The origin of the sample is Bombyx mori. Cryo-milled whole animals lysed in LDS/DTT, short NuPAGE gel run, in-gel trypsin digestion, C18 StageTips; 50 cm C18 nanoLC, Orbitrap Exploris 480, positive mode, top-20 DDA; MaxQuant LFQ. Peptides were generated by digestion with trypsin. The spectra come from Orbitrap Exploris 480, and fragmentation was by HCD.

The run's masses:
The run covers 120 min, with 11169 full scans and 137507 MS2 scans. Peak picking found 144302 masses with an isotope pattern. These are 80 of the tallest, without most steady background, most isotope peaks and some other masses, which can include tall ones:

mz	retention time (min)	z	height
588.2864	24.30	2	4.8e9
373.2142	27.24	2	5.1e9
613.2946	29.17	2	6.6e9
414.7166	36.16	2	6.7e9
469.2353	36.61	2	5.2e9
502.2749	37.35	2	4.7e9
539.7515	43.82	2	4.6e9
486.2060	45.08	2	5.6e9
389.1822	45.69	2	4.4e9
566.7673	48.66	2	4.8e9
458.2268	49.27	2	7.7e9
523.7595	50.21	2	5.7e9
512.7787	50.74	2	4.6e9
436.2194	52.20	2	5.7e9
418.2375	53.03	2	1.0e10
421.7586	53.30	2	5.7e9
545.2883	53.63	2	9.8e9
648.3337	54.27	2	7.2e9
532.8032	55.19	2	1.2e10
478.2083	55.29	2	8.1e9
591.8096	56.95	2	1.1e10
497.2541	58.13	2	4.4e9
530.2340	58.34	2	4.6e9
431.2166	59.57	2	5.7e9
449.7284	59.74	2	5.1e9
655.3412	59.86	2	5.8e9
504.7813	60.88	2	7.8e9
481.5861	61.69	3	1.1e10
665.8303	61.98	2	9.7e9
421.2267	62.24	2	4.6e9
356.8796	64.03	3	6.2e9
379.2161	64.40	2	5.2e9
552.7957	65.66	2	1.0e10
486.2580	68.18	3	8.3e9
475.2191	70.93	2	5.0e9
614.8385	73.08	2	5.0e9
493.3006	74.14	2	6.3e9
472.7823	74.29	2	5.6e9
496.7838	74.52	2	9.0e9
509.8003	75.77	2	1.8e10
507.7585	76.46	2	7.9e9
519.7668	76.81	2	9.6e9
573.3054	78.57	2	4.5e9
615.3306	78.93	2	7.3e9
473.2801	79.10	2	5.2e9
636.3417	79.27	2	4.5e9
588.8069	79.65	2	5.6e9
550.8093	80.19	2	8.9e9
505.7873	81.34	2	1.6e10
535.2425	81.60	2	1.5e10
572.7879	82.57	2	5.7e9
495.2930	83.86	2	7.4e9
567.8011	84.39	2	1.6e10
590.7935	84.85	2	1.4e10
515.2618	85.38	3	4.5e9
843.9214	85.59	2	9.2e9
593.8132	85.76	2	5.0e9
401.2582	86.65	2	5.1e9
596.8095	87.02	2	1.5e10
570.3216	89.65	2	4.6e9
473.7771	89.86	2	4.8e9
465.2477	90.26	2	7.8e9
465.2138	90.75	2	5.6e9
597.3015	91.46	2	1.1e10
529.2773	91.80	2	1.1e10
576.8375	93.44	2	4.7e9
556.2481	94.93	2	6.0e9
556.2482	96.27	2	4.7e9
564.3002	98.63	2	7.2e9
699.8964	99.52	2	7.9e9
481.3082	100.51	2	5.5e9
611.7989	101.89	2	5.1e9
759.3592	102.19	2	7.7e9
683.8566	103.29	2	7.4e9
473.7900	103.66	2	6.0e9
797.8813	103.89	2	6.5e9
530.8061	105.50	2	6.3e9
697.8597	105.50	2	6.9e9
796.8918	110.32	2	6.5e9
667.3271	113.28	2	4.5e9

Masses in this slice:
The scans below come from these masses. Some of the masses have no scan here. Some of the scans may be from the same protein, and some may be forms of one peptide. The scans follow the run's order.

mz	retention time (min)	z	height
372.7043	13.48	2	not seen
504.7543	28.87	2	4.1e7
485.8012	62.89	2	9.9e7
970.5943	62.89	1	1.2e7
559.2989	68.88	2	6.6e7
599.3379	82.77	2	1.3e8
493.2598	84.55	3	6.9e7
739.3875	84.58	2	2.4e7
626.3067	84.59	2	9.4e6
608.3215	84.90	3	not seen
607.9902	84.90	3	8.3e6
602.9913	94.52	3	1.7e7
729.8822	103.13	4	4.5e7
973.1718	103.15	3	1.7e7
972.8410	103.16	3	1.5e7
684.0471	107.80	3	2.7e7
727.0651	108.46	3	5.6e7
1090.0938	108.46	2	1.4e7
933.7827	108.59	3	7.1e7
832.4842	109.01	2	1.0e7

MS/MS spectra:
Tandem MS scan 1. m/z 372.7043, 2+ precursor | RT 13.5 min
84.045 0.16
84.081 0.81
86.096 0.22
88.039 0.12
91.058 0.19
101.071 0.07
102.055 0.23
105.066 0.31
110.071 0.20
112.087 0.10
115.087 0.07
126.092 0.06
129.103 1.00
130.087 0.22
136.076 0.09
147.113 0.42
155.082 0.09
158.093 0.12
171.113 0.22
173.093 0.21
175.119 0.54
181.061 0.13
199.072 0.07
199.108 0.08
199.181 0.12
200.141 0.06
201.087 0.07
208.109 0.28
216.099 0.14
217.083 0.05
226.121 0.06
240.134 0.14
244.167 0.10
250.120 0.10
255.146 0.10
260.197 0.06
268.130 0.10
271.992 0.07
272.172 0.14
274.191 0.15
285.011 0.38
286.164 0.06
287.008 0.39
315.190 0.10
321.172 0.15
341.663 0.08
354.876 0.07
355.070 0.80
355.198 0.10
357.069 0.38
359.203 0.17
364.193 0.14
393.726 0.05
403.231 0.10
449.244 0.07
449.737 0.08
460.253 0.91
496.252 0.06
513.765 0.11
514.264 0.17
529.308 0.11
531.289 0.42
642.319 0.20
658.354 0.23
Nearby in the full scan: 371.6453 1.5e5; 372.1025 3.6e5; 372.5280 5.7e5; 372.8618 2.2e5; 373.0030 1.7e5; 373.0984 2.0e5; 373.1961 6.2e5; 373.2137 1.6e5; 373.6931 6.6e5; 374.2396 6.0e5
Shortlist: no reliable match

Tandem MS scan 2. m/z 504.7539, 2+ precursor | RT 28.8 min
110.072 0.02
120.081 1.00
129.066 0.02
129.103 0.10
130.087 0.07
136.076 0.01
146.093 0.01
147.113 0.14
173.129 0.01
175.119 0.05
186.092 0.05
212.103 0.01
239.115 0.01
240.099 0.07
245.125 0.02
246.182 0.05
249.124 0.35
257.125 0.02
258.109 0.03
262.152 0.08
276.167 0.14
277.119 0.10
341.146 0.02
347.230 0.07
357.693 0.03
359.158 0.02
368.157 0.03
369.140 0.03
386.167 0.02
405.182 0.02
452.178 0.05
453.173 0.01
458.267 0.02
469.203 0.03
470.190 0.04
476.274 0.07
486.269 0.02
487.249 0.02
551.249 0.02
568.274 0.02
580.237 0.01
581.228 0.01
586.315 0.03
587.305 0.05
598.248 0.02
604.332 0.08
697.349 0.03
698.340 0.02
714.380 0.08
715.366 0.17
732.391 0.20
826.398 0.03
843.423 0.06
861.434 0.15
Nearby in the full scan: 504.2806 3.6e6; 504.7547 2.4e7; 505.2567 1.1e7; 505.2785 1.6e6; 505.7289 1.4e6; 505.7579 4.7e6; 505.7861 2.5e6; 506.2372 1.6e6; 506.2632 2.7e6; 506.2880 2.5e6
Shortlist:
1. FEQQETVK (99%)
Fragment ions: {"120.08": "F immonium", "129.10": "y1-H2O", "130.09": "y1-NH3", "147.11": "y1", "240.10": "int EQ-H2O", "246.18": "y2", "249.12": "a2", "257.13": "int QQ", "258.11": "int EQ", "277.12": "b2", "341.15": "int QET-H2O", "347.23": "y3", "357.69": "y6-H2O++", "359.16": "int QET", "368.16": "int EQQ-H2O", "386.17": "int EQQ", "405.18": "b3", "458.27": "y4-H2O", "476.27": "y4", "587.31": "y5-NH3", "604.33": "y5", "714.38": "y6-H2O", "715.37": "y6-NH3", "732.39": "y6", "843.42": "y7-H2O", "861.43": "y7"}

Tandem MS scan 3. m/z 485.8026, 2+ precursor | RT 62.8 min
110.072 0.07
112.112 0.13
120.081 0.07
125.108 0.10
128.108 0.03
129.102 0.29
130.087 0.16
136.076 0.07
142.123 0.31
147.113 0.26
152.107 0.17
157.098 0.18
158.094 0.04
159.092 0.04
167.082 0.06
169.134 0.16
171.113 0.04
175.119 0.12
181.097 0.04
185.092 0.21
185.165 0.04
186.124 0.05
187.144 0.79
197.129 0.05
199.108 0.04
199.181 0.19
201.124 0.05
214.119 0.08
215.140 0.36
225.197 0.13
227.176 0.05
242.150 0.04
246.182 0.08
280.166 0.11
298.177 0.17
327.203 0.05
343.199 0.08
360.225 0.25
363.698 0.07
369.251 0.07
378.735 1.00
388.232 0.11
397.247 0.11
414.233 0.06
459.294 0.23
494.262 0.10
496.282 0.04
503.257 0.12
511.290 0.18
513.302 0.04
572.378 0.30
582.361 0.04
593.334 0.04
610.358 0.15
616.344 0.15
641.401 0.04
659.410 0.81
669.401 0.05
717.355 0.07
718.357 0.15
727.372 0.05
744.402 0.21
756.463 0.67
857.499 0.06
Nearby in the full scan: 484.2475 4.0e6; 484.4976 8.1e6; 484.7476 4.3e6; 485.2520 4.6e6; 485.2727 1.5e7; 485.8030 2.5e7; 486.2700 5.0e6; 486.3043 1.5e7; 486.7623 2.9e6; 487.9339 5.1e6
Shortlist:
1. LTPSLVNVK (99%)
Fragment ions: {"129.10": "y1-H2O", "130.09": "y1-NH3", "147.11": "y1", "157.10": "int PS-CO", "167.08": "int PS-H2O", "171.11": "int TP-CO", "181.10": "int TP-H2O", "185.09": "int PS", "186.12": "int VN-CO", "187.14": "a2", "197.13": "b2-H2O", "199.11": "int TP", "201.12": "int SL", "214.12": "int VN", "215.14": "b2", "246.18": "y2", "280.17": "int PSL-H2O", "298.18": "int PSL", "327.20": "int LVN", "343.20": "y3-NH3", "360.23": "y3", "378.74": "y7++", "397.25": "int PSLV", "414.23": "int SLVN", "459.29": "y4", "511.29": "int PSLVN", "572.38": "y5", "610.36": "int PSLVNV", "641.40": "y6-H2O", "659.41": "y6", "756.46": "y7"}

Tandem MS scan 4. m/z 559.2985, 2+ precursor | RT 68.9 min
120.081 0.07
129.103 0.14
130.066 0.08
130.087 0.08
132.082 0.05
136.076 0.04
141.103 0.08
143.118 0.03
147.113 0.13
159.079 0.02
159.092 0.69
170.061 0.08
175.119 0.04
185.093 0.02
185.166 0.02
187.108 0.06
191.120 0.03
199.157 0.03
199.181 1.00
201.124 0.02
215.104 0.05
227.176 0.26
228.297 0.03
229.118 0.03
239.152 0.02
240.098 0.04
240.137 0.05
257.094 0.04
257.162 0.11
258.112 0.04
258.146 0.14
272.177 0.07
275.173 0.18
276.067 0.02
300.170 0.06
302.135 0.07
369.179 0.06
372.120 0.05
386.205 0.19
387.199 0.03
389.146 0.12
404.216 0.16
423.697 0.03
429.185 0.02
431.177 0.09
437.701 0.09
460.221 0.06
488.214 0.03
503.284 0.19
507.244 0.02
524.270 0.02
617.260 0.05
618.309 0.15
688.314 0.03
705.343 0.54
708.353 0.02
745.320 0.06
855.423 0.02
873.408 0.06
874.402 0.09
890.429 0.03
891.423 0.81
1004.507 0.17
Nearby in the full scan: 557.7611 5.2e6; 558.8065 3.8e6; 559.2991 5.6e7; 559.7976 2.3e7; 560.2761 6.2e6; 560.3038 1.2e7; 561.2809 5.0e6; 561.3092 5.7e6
Shortlist:
1. ILWSDVEQK (99%)
Fragment ions: {"129.10": "y1-H2O", "130.09": "y1-NH3", "147.11": "y1", "159.09": "W immonium", "187.11": "int DV-CO", "199.18": "a2", "201.12": "int VE-CO", "215.10": "int DV", "227.18": "b2", "229.12": "int VE", "257.16": "y2-H2O", "258.15": "y2-NH3", "272.18": "int LW-CO", "275.17": "y2", "300.17": "int LW", "302.14": "int SDV", "386.21": "y3-H2O", "389.15": "int WSD", "404.22": "y3", "431.18": "int SDVE", "437.70": "y7-NH3++", "488.21": "int WSDV", "503.28": "y4", "618.31": "y5", "688.31": "y6-NH3", "705.34": "y6", "873.41": "y7-H2O", "874.40": "y7-NH3", "891.42": "y7", "1004.51": "y8"}

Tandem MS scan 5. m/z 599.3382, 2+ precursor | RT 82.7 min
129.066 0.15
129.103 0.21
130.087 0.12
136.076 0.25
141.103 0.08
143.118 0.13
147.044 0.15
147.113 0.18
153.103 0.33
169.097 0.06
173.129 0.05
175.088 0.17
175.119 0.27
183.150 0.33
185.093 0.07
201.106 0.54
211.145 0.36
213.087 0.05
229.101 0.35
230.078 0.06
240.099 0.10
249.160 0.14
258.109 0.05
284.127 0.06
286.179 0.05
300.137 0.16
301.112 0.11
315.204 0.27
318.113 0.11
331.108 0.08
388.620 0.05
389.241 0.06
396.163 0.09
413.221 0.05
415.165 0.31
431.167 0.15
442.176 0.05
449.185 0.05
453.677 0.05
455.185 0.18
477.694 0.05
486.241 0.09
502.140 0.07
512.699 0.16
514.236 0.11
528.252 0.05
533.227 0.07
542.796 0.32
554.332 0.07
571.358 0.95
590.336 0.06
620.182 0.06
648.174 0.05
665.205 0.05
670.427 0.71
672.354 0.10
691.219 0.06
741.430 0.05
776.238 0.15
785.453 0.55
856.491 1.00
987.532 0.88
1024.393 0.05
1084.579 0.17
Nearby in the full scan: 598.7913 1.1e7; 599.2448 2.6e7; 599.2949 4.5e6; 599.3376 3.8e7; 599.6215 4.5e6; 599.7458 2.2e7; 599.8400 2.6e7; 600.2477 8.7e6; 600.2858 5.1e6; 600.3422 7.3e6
Shortlist:
1. LPMADVPTVVR (99%)
Fragment ions: {"175.12": "y1", "183.15": "a2", "201.11": "int PM-CO", "211.15": "b2", "229.10": "int PM", "300.14": "int PMA", "318.11": "int MAD", "413.22": "b4", "415.17": "int PMAD", "514.24": "int PMADV", "528.25": "b5", "542.80": "y10++", "554.33": "y5-NH3", "571.36": "y5", "590.34": "prec-H2O++", "670.43": "y6", "785.45": "y7", "856.49": "y8", "987.53": "y9", "1084.58": "y10"}

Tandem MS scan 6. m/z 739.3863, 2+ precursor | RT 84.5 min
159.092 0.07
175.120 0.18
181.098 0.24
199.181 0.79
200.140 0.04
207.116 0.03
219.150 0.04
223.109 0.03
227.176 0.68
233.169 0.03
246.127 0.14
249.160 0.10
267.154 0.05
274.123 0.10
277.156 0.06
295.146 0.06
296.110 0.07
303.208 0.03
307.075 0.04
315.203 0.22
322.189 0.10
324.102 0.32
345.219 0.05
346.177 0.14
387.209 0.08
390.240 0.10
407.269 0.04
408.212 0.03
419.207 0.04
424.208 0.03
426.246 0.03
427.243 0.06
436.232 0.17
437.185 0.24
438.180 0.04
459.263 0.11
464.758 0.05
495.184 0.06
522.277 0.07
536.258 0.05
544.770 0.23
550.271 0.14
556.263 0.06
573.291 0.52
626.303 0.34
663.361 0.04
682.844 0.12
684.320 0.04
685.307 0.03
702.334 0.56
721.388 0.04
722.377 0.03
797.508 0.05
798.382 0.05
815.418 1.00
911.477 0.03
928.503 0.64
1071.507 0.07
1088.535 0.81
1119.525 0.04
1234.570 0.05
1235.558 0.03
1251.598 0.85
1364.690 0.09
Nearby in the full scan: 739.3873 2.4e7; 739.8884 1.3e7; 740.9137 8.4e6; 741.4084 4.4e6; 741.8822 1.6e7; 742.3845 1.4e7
Shortlist:
1. ILYC[+57.0215]ILEHNFR (99%)
Fragment ions: {"175.12": "y1", "199.18": "a2", "227.18": "b2", "246.13": "int C[+57.0215]I-CO", "249.16": "int LY-CO", "274.12": "int C[+57.0215]I", "277.16": "int LY", "322.19": "y2", "324.10": "int YC[+57.0215]", "387.21": "int C[+57.0215]IL", "390.24": "b3", "408.21": "y6++", "419.21": "y3-NH3", "436.23": "y3", "437.19": "int LYC[+57.0215]", "464.76": "y7++", "522.28": "a4", "536.26": "y8-NH3++", "544.77": "y8++", "550.27": "b4", "556.26": "y4-NH3", "573.29": "y4", "626.30": "y9++", "663.36": "b5", "682.84": "y10++", "684.32": "y5-H2O", "685.31": "y5-NH3", "702.33": "y5", "815.42": "y6", "911.48": "y7-NH3", "928.50": "y7", "1071.51": "y8-NH3", "1088.54": "y8", "1234.57": "y9-NH3", "1251.60": "y9", "1364.69": "y10"}

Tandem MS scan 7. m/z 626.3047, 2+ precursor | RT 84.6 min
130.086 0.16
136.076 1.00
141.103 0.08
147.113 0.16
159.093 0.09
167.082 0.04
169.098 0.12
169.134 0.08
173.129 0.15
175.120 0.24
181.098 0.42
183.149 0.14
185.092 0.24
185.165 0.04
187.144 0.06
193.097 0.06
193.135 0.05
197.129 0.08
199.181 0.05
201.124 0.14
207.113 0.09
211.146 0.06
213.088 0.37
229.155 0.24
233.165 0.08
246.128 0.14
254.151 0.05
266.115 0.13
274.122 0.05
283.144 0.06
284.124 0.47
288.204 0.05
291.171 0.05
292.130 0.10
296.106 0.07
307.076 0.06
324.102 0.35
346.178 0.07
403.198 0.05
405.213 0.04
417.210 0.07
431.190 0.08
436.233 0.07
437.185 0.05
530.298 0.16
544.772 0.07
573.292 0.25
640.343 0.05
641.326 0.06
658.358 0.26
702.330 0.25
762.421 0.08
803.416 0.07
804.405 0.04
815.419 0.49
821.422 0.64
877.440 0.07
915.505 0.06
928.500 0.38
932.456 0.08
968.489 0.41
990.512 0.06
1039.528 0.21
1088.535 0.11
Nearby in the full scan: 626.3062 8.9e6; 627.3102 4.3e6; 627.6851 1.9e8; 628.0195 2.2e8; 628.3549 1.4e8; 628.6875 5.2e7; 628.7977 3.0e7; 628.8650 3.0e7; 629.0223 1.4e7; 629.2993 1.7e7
Compared with scan 6, this peptide measures about 226.16 Da lighter. The two peak together, so the shorter may have broken off the longer in the ion source. Recurring here: scan 6's y1, y3, y4, y5, y6, y7, y8 and y8++. Moved by the same mass: that scan's b4 to 324.10 (b2 here).
Shortlist:
1. YC[+57.0215]ILEHNFR (99%)
Fragment ions: {"136.08": "Y immonium", "175.12": "y1", "296.11": "a2", "324.10": "b2", "436.23": "y3", "437.19": "b3", "544.77": "y8++", "573.29": "y4", "702.33": "y5", "815.42": "y6", "928.50": "y7", "1088.54": "y8"}

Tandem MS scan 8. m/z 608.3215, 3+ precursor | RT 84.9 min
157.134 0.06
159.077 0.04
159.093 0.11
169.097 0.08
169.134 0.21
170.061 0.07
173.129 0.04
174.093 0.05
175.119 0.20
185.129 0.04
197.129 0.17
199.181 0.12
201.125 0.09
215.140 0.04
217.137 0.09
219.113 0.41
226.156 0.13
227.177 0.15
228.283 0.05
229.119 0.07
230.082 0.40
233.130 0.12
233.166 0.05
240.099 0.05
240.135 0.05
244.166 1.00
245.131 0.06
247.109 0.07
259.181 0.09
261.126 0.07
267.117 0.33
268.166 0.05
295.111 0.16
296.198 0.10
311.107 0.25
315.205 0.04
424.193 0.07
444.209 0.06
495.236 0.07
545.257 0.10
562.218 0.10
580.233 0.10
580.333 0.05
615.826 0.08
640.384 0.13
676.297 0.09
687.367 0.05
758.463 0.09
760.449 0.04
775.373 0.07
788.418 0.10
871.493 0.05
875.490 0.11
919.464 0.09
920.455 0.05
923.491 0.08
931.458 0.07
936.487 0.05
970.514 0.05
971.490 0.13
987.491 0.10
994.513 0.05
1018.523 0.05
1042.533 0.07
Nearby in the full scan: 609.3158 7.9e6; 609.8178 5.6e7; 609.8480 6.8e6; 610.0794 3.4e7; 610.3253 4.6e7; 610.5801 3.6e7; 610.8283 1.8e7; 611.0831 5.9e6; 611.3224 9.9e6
Shortlist:
1. YM[+15.9949]ILAPVVMTAEKDPK isolated at M+1 (75%)
2. YMILAP[+15.9949]VVMTAEKDPK isolated at M+1 (10%)
Fragment ions (first sequence): {"226.16": "y2-H2O", "244.17": "y2", "247.11": "b2-CH4SO", "268.17": "int APV", "296.20": "int PVV", "311.11": "b2", "424.19": "b3", "444.21": "int AEKD", "687.37": "y6", "788.42": "y7", "919.46": "y8", "1018.52": "y9"}

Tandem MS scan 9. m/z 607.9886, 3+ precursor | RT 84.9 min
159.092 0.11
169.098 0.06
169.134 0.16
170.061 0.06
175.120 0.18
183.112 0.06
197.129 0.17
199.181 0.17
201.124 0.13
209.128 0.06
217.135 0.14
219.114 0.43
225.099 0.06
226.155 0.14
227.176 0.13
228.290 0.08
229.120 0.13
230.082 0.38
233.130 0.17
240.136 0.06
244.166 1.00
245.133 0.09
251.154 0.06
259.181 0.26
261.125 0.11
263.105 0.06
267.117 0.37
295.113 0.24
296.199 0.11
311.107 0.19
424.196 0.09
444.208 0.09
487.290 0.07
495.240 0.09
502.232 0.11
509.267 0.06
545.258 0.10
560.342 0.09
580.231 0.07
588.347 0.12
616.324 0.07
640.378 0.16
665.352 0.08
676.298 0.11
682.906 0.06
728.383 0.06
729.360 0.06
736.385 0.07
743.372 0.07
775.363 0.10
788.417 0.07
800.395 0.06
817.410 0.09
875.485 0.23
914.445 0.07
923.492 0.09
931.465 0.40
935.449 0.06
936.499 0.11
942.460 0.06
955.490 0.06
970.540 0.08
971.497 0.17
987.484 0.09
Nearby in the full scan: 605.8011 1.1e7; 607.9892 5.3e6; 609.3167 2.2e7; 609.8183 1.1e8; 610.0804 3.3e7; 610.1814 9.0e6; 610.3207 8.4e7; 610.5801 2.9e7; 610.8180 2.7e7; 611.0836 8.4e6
Shortlist:
1. YMILAPVVM[+15.9949]TAEKDPK (85%)
2. YM[+15.9949]ILAPVVMTAEKDPK (5%)
Fragment ions (first sequence): {"226.16": "y2-H2O", "244.17": "y2", "267.12": "a2", "295.11": "b2", "296.20": "int PVV", "444.21": "int AEKD", "487.29": "y4", "616.32": "y5", "788.42": "y7", "935.45": "y8", "970.54": "b9-CH4SO"}

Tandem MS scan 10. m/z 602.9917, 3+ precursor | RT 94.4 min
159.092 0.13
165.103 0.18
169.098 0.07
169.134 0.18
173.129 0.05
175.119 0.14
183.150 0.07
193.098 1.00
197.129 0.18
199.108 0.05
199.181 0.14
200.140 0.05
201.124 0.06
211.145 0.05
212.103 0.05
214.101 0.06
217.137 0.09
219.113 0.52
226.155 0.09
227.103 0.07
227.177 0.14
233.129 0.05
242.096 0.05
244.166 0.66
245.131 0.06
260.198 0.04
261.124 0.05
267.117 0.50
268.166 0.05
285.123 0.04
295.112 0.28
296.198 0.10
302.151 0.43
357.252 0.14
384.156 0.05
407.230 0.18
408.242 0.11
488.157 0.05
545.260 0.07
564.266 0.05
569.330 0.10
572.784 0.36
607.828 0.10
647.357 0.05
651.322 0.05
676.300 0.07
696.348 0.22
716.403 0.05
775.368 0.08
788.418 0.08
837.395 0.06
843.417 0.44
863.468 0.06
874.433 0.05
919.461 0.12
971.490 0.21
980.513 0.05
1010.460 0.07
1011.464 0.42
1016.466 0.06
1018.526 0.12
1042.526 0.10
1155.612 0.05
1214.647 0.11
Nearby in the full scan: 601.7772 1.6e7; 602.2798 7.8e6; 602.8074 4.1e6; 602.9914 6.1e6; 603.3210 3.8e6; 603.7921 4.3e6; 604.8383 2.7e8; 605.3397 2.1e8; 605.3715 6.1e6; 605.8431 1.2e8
Shortlist:
1. YMILAPVVMTAEKDPK isolated at M+1 (80%)
Fragment ions: {"226.16": "y2-H2O", "244.17": "y2", "267.12": "a2", "268.17": "int APV", "295.11": "b2", "296.20": "int PVV", "607.83": "y11++", "788.42": "y7", "919.46": "y8", "1214.65": "y11"}

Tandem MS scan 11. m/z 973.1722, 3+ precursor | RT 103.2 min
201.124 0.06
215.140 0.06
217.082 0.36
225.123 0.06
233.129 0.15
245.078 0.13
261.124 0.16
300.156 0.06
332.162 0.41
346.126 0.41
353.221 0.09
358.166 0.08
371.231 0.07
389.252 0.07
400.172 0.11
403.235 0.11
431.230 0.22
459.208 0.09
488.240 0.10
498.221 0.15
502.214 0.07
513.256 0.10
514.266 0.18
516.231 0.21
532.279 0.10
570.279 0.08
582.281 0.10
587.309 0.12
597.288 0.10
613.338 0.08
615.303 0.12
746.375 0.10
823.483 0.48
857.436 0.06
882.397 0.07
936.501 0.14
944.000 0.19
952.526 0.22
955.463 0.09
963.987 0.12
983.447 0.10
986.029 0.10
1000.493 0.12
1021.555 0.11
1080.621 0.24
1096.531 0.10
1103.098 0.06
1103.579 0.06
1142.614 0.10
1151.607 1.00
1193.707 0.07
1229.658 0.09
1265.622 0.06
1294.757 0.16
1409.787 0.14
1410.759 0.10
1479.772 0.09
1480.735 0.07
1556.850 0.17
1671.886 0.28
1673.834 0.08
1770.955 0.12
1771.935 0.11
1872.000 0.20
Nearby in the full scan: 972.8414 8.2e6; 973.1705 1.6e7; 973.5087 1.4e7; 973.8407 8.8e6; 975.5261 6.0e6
Shortlist:
1. TDELGVPYAVTVDFDTIKEPHTVTLR isolated at M+1 (99%)
Fragment ions: {"201.12": "int VT", "215.14": "int TI", "217.08": "b2", "233.13": "int PY-CO", "245.08": "int DE", "261.12": "int PY", "300.16": "int ELG", "332.16": "int PYA", "346.13": "b3", "353.22": "int IKE-H2O", "358.17": "int DEL", "371.23": "int IKE", "389.25": "y3", "403.24": "y7-H2O++", "431.23": "int VPYA", "459.21": "b4", "488.24": "a5", "498.22": "b5-H2O", "516.23": "b5", "532.28": "int PYAVT", "587.31": "a6", "597.29": "b6-H2O", "615.30": "b6", "823.48": "y7", "936.50": "y16++", "952.53": "y8", "986.03": "y17++", "1021.56": "y18++", "1080.62": "y9", "1103.10": "y19++", "1142.61": "y20-H2O++", "1151.61": "y20++", "1193.71": "y10", "1229.66": "y22++", "1294.76": "y11", "1409.79": "y12", "1556.85": "y13", "1671.89": "y14", "1770.96": "y15", "1872.00": "y16"}

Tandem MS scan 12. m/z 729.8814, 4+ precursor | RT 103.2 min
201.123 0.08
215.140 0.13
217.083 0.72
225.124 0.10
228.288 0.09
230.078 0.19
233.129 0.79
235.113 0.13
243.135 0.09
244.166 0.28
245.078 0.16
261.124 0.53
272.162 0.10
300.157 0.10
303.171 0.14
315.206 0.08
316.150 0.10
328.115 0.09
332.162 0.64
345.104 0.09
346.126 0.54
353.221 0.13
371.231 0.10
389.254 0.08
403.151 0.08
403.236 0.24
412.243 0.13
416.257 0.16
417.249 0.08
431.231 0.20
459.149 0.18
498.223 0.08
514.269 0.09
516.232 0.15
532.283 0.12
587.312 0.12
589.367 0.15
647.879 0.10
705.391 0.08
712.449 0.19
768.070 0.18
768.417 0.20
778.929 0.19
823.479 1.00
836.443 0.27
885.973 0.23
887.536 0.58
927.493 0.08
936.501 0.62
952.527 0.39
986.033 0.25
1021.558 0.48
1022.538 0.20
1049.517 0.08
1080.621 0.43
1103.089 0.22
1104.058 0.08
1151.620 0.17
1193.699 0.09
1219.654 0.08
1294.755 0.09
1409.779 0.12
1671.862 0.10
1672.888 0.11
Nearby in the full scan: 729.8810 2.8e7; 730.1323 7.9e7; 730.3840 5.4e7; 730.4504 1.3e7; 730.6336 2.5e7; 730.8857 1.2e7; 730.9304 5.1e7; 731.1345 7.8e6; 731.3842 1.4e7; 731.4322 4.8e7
Shortlist:
1. TDELGVPYAVTVDFDTIKEPHTVTLR (99%)
Fragment ions: {"201.12": "int VT", "215.14": "int TI", "217.08": "b2", "225.12": "int EL-H2O", "233.13": "int PY-CO", "243.14": "int EL", "245.08": "int DE", "261.12": "int PY", "272.16": "int AVT", "300.16": "int ELG", "316.15": "int TVD", "328.12": "b3-H2O", "332.16": "int PYA", "346.13": "b3", "353.22": "int IKE-H2O", "371.23": "int IKE", "389.25": "y3", "403.24": "y7-H2O++", "412.24": "y7++", "431.23": "int VPYA", "498.22": "b5-H2O", "516.23": "b5", "532.28": "int PYAVT", "589.37": "y5", "647.88": "y11++", "705.39": "y12++", "768.07": "y20+++", "778.93": "y13++", "823.48": "y7", "836.44": "y14++", "885.97": "y15++", "927.49": "y16-H2O++", "936.50": "y16++", "952.53": "y8", "986.03": "y17++", "1021.56": "y18++", "1080.62": "y9", "1103.09": "y19++", "1151.62": "y20++", "1193.70": "y10", "1294.76": "y11", "1409.78": "y12", "1671.86": "y14"}

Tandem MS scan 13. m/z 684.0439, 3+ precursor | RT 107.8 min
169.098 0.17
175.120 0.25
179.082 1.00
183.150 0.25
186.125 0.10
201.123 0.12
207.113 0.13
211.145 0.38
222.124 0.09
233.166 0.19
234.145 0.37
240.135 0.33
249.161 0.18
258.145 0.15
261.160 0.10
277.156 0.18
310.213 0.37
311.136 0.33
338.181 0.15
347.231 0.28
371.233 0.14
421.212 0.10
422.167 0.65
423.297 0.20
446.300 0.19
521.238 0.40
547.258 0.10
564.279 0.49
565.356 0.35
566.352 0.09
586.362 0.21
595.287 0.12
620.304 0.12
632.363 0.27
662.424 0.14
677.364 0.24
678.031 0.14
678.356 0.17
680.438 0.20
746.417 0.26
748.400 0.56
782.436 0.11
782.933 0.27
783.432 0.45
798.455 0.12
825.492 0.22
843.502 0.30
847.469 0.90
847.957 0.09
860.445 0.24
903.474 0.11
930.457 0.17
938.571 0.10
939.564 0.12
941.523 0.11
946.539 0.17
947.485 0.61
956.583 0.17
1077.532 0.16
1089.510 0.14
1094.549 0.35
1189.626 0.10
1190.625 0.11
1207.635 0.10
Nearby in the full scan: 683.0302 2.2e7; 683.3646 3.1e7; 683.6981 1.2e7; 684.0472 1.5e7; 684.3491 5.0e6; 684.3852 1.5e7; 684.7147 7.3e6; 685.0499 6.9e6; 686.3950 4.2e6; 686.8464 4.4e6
Shortlist:
1. EKPLVLYLFSNNGEVLSK (99%)
Fragment ions: {"169.10": "b3-H2O++", "234.15": "y2", "240.14": "b2-H2O", "258.15": "b2", "310.21": "int PLV", "347.23": "y3", "423.30": "int PLVL", "446.30": "y4", "586.36": "int PLVLY", "632.36": "y6", "662.42": "b6-H2O", "680.44": "b6", "782.93": "y14-H2O++", "783.43": "y14-H2O++ iso1", "825.49": "b7-H2O", "843.50": "b7", "860.45": "y8", "930.46": "y9-NH3", "938.57": "b8-H2O", "939.56": "b8-NH3", "947.49": "y9", "956.58": "b8", "1077.53": "y10-NH3", "1094.55": "y10", "1189.63": "y11-H2O", "1190.63": "y11-NH3", "1207.64": "y11"}

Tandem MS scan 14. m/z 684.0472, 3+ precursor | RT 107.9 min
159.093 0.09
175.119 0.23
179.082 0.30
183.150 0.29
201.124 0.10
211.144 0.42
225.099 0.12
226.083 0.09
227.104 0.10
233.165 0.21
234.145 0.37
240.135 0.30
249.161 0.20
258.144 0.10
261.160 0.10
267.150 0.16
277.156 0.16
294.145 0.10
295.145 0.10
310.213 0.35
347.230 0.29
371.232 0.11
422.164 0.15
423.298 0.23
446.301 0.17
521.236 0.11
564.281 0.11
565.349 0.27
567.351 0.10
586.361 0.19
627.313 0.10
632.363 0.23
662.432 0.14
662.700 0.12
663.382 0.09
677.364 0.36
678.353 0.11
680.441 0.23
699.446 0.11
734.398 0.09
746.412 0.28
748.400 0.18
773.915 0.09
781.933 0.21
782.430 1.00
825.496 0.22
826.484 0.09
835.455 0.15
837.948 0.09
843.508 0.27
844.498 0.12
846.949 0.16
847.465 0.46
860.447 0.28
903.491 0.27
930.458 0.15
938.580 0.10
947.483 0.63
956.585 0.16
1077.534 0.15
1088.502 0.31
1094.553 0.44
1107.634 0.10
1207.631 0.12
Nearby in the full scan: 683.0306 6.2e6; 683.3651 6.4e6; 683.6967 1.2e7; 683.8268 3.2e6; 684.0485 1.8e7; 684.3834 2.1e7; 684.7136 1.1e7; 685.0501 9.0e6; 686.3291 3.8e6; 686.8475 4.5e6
Same precursor as scan 13 and at about the same time. Recurring here: scan 13's y2, y3, y4, y6, y8, y9, y10 and y11.
Shortlist:
1. EKPLVLYLFSNNGEVLSK (99%)
Fragment ions: {"234.15": "y2", "240.14": "b2-H2O", "258.14": "b2", "310.21": "int PLV", "347.23": "y3", "423.30": "int PLVL", "446.30": "y4", "567.35": "b5", "586.36": "int PLVLY", "632.36": "y6", "662.43": "b6-H2O", "680.44": "b6", "699.45": "int PLVLYL", "746.41": "y7", "825.50": "b7-H2O", "826.48": "b7-NH3", "843.51": "b7", "860.45": "y8", "930.46": "y9-NH3", "938.58": "b8-H2O", "947.48": "y9", "956.59": "b8", "1077.53": "y10-NH3", "1094.55": "y10", "1207.63": "y11"}

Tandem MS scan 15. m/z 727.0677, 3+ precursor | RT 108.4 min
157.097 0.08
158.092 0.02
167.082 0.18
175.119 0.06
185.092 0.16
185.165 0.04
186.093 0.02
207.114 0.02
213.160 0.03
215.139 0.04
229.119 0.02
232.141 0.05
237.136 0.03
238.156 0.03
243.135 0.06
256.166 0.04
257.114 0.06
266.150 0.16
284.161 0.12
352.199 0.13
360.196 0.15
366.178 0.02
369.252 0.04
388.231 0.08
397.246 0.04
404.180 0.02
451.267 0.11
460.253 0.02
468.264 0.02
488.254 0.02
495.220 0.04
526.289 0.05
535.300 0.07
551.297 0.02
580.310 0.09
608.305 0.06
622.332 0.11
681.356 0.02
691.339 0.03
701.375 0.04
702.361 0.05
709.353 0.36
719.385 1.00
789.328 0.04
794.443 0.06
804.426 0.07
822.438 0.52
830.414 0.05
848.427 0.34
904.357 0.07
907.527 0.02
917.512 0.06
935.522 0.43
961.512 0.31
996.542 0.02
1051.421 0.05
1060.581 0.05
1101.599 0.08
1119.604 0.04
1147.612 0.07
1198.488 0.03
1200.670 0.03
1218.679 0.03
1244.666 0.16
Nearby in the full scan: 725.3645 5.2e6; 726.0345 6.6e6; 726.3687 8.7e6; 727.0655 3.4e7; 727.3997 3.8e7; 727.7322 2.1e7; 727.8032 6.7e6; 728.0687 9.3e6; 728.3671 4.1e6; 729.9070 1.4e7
Shortlist:
1. TIHVEEIIPSVIEPSFGVGR (99%)
Fragment ions: {"157.10": "int GV", "158.09": "y1-NH3", "167.08": "int PS-H2O", "175.12": "y1", "185.09": "int PS", "185.17": "int VI-CO", "213.16": "int VI", "215.14": "b2", "229.12": "int VE", "232.14": "y2", "237.14": "int HV", "243.14": "int EI", "266.15": "int PSV-H2O", "284.16": "int PSV", "352.20": "b3", "360.20": "y7++", "366.18": "int HVE", "388.23": "y4", "397.25": "int IPSV", "451.27": "b4", "468.26": "b8++", "488.25": "int PSFGV", "495.22": "int HVEE", "526.29": "int PSVIE", "535.30": "y5", "551.30": "b10-H2O++", "580.31": "b5", "622.33": "y6", "681.36": "a6", "691.34": "b6-H2O", "701.38": "y7-H2O", "702.36": "y7-NH3", "709.35": "b6", "719.39": "y7", "794.44": "a7", "804.43": "b7-H2O", "822.44": "b7", "830.41": "y8-H2O", "848.43": "y8", "907.53": "a8", "917.51": "b8-H2O", "935.52": "b8", "961.51": "y9", "1060.58": "y10", "1101.60": "b10-H2O", "1119.60": "b10", "1147.61": "y11", "1200.67": "b11-H2O", "1218.68": "b11", "1244.67": "y12"}

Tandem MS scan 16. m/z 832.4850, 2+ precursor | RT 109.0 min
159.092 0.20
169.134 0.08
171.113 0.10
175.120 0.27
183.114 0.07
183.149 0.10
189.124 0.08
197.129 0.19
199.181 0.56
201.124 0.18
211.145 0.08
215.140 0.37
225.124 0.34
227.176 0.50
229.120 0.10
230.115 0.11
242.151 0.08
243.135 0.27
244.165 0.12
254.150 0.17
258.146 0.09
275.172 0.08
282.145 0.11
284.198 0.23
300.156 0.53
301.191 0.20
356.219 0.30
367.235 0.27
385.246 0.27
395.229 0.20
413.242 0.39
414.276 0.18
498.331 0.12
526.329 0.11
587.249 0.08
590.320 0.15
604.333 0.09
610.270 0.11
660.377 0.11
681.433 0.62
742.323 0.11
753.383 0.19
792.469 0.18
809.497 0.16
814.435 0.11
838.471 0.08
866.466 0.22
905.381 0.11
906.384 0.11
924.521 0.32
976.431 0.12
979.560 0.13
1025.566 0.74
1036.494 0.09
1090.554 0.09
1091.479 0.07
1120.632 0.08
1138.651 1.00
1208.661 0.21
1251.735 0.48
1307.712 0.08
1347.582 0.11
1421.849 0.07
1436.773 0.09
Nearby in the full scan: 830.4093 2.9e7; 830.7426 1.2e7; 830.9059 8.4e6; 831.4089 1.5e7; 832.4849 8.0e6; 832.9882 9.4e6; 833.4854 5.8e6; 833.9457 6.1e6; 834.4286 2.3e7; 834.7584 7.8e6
Shortlist:
1. ELGLILTDQPGLLGPK (99%)
Fragment ions: {"171.11": "int LG", "199.18": "int LI-CO", "215.14": "a2", "225.12": "b2-H2O", "227.18": "int LI", "243.14": "b2", "244.17": "y2", "282.15": "b3-H2O", "284.20": "int LGL", "300.16": "b3", "301.19": "y3", "385.25": "a4", "395.23": "b4-H2O", "413.24": "b4", "414.28": "y4", "498.33": "a5", "526.33": "b5", "681.43": "y7", "792.47": "y8-NH3", "809.50": "y8", "924.52": "y9", "1025.57": "y10", "1120.63": "y11-H2O", "1138.65": "y11", "1251.74": "y12", "1421.85": "y14"}

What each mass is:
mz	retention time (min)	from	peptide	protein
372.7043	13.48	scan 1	no label	-
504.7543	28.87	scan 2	FEQQETVK	GlyRS
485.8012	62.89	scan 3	LTPSLVNVK	GlyRS
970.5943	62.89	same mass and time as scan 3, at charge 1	LTPSLVNVK	GlyRS
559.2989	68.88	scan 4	ILWSDVEQK	GlyRS
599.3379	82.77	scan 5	LPMADVPTVVR	GlyRS
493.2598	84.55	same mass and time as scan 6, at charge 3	ILYC[+57.0215]ILEHNFR	GlyRS
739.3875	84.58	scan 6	ILYC[+57.0215]ILEHNFR	GlyRS
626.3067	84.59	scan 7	YC[+57.0215]ILEHNFR	GlyRS
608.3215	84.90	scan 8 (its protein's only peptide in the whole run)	YM[+15.9949]ILAPVVMTAEKDPK isolated at M+1 (uncertain)	Myosin heavy chain, muscle (A0A8R2QT54), if the peptide is right (rests on one peptide)
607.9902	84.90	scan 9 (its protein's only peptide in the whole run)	YMILAPVVM[+15.9949]TAEKDPK (site uncertain)	Myosin heavy chain, muscle (A0A8R2QT54) (rests on one peptide)
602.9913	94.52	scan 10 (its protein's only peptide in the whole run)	YMILAPVVMTAEKDPK isolated at M+1 (uncertain)	Myosin heavy chain, muscle (A0A8R2QT54), if the peptide is right (rests on one peptide)
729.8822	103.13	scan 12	TDELGVPYAVTVDFDTIKEPHTVTLR	GlyRS
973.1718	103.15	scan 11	TDELGVPYAVTVDFDTIKEPHTVTLR isolated at M+1	GlyRS
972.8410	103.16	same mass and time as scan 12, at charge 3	TDELGVPYAVTVDFDTIKEPHTVTLR	GlyRS
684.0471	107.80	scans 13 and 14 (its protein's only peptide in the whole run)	EKPLVLYLFSNNGEVLSK	Aldehyde dehydrogenase domain-containing protein (A0A8R2M378) (rests on one peptide)
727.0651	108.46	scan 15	TIHVEEIIPSVIEPSFGVGR	GlyRS
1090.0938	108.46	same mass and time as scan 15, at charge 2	TIHVEEIIPSVIEPSFGVGR	GlyRS
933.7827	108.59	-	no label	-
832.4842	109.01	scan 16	ELGLILTDQPGLLGPK	Membrane-associated protein Hem (A0A8R2LY88)

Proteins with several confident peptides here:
- Scans 2, 3, 4, 5, 6, 7, 11, 12 and 15: 8 peptides of Glycine--tRNA ligase (GlyRS, Q04451). These scans cover residues 547-555, 560-590, 657-682, 692-702, 709-717 and 721-728 of its 732 residues.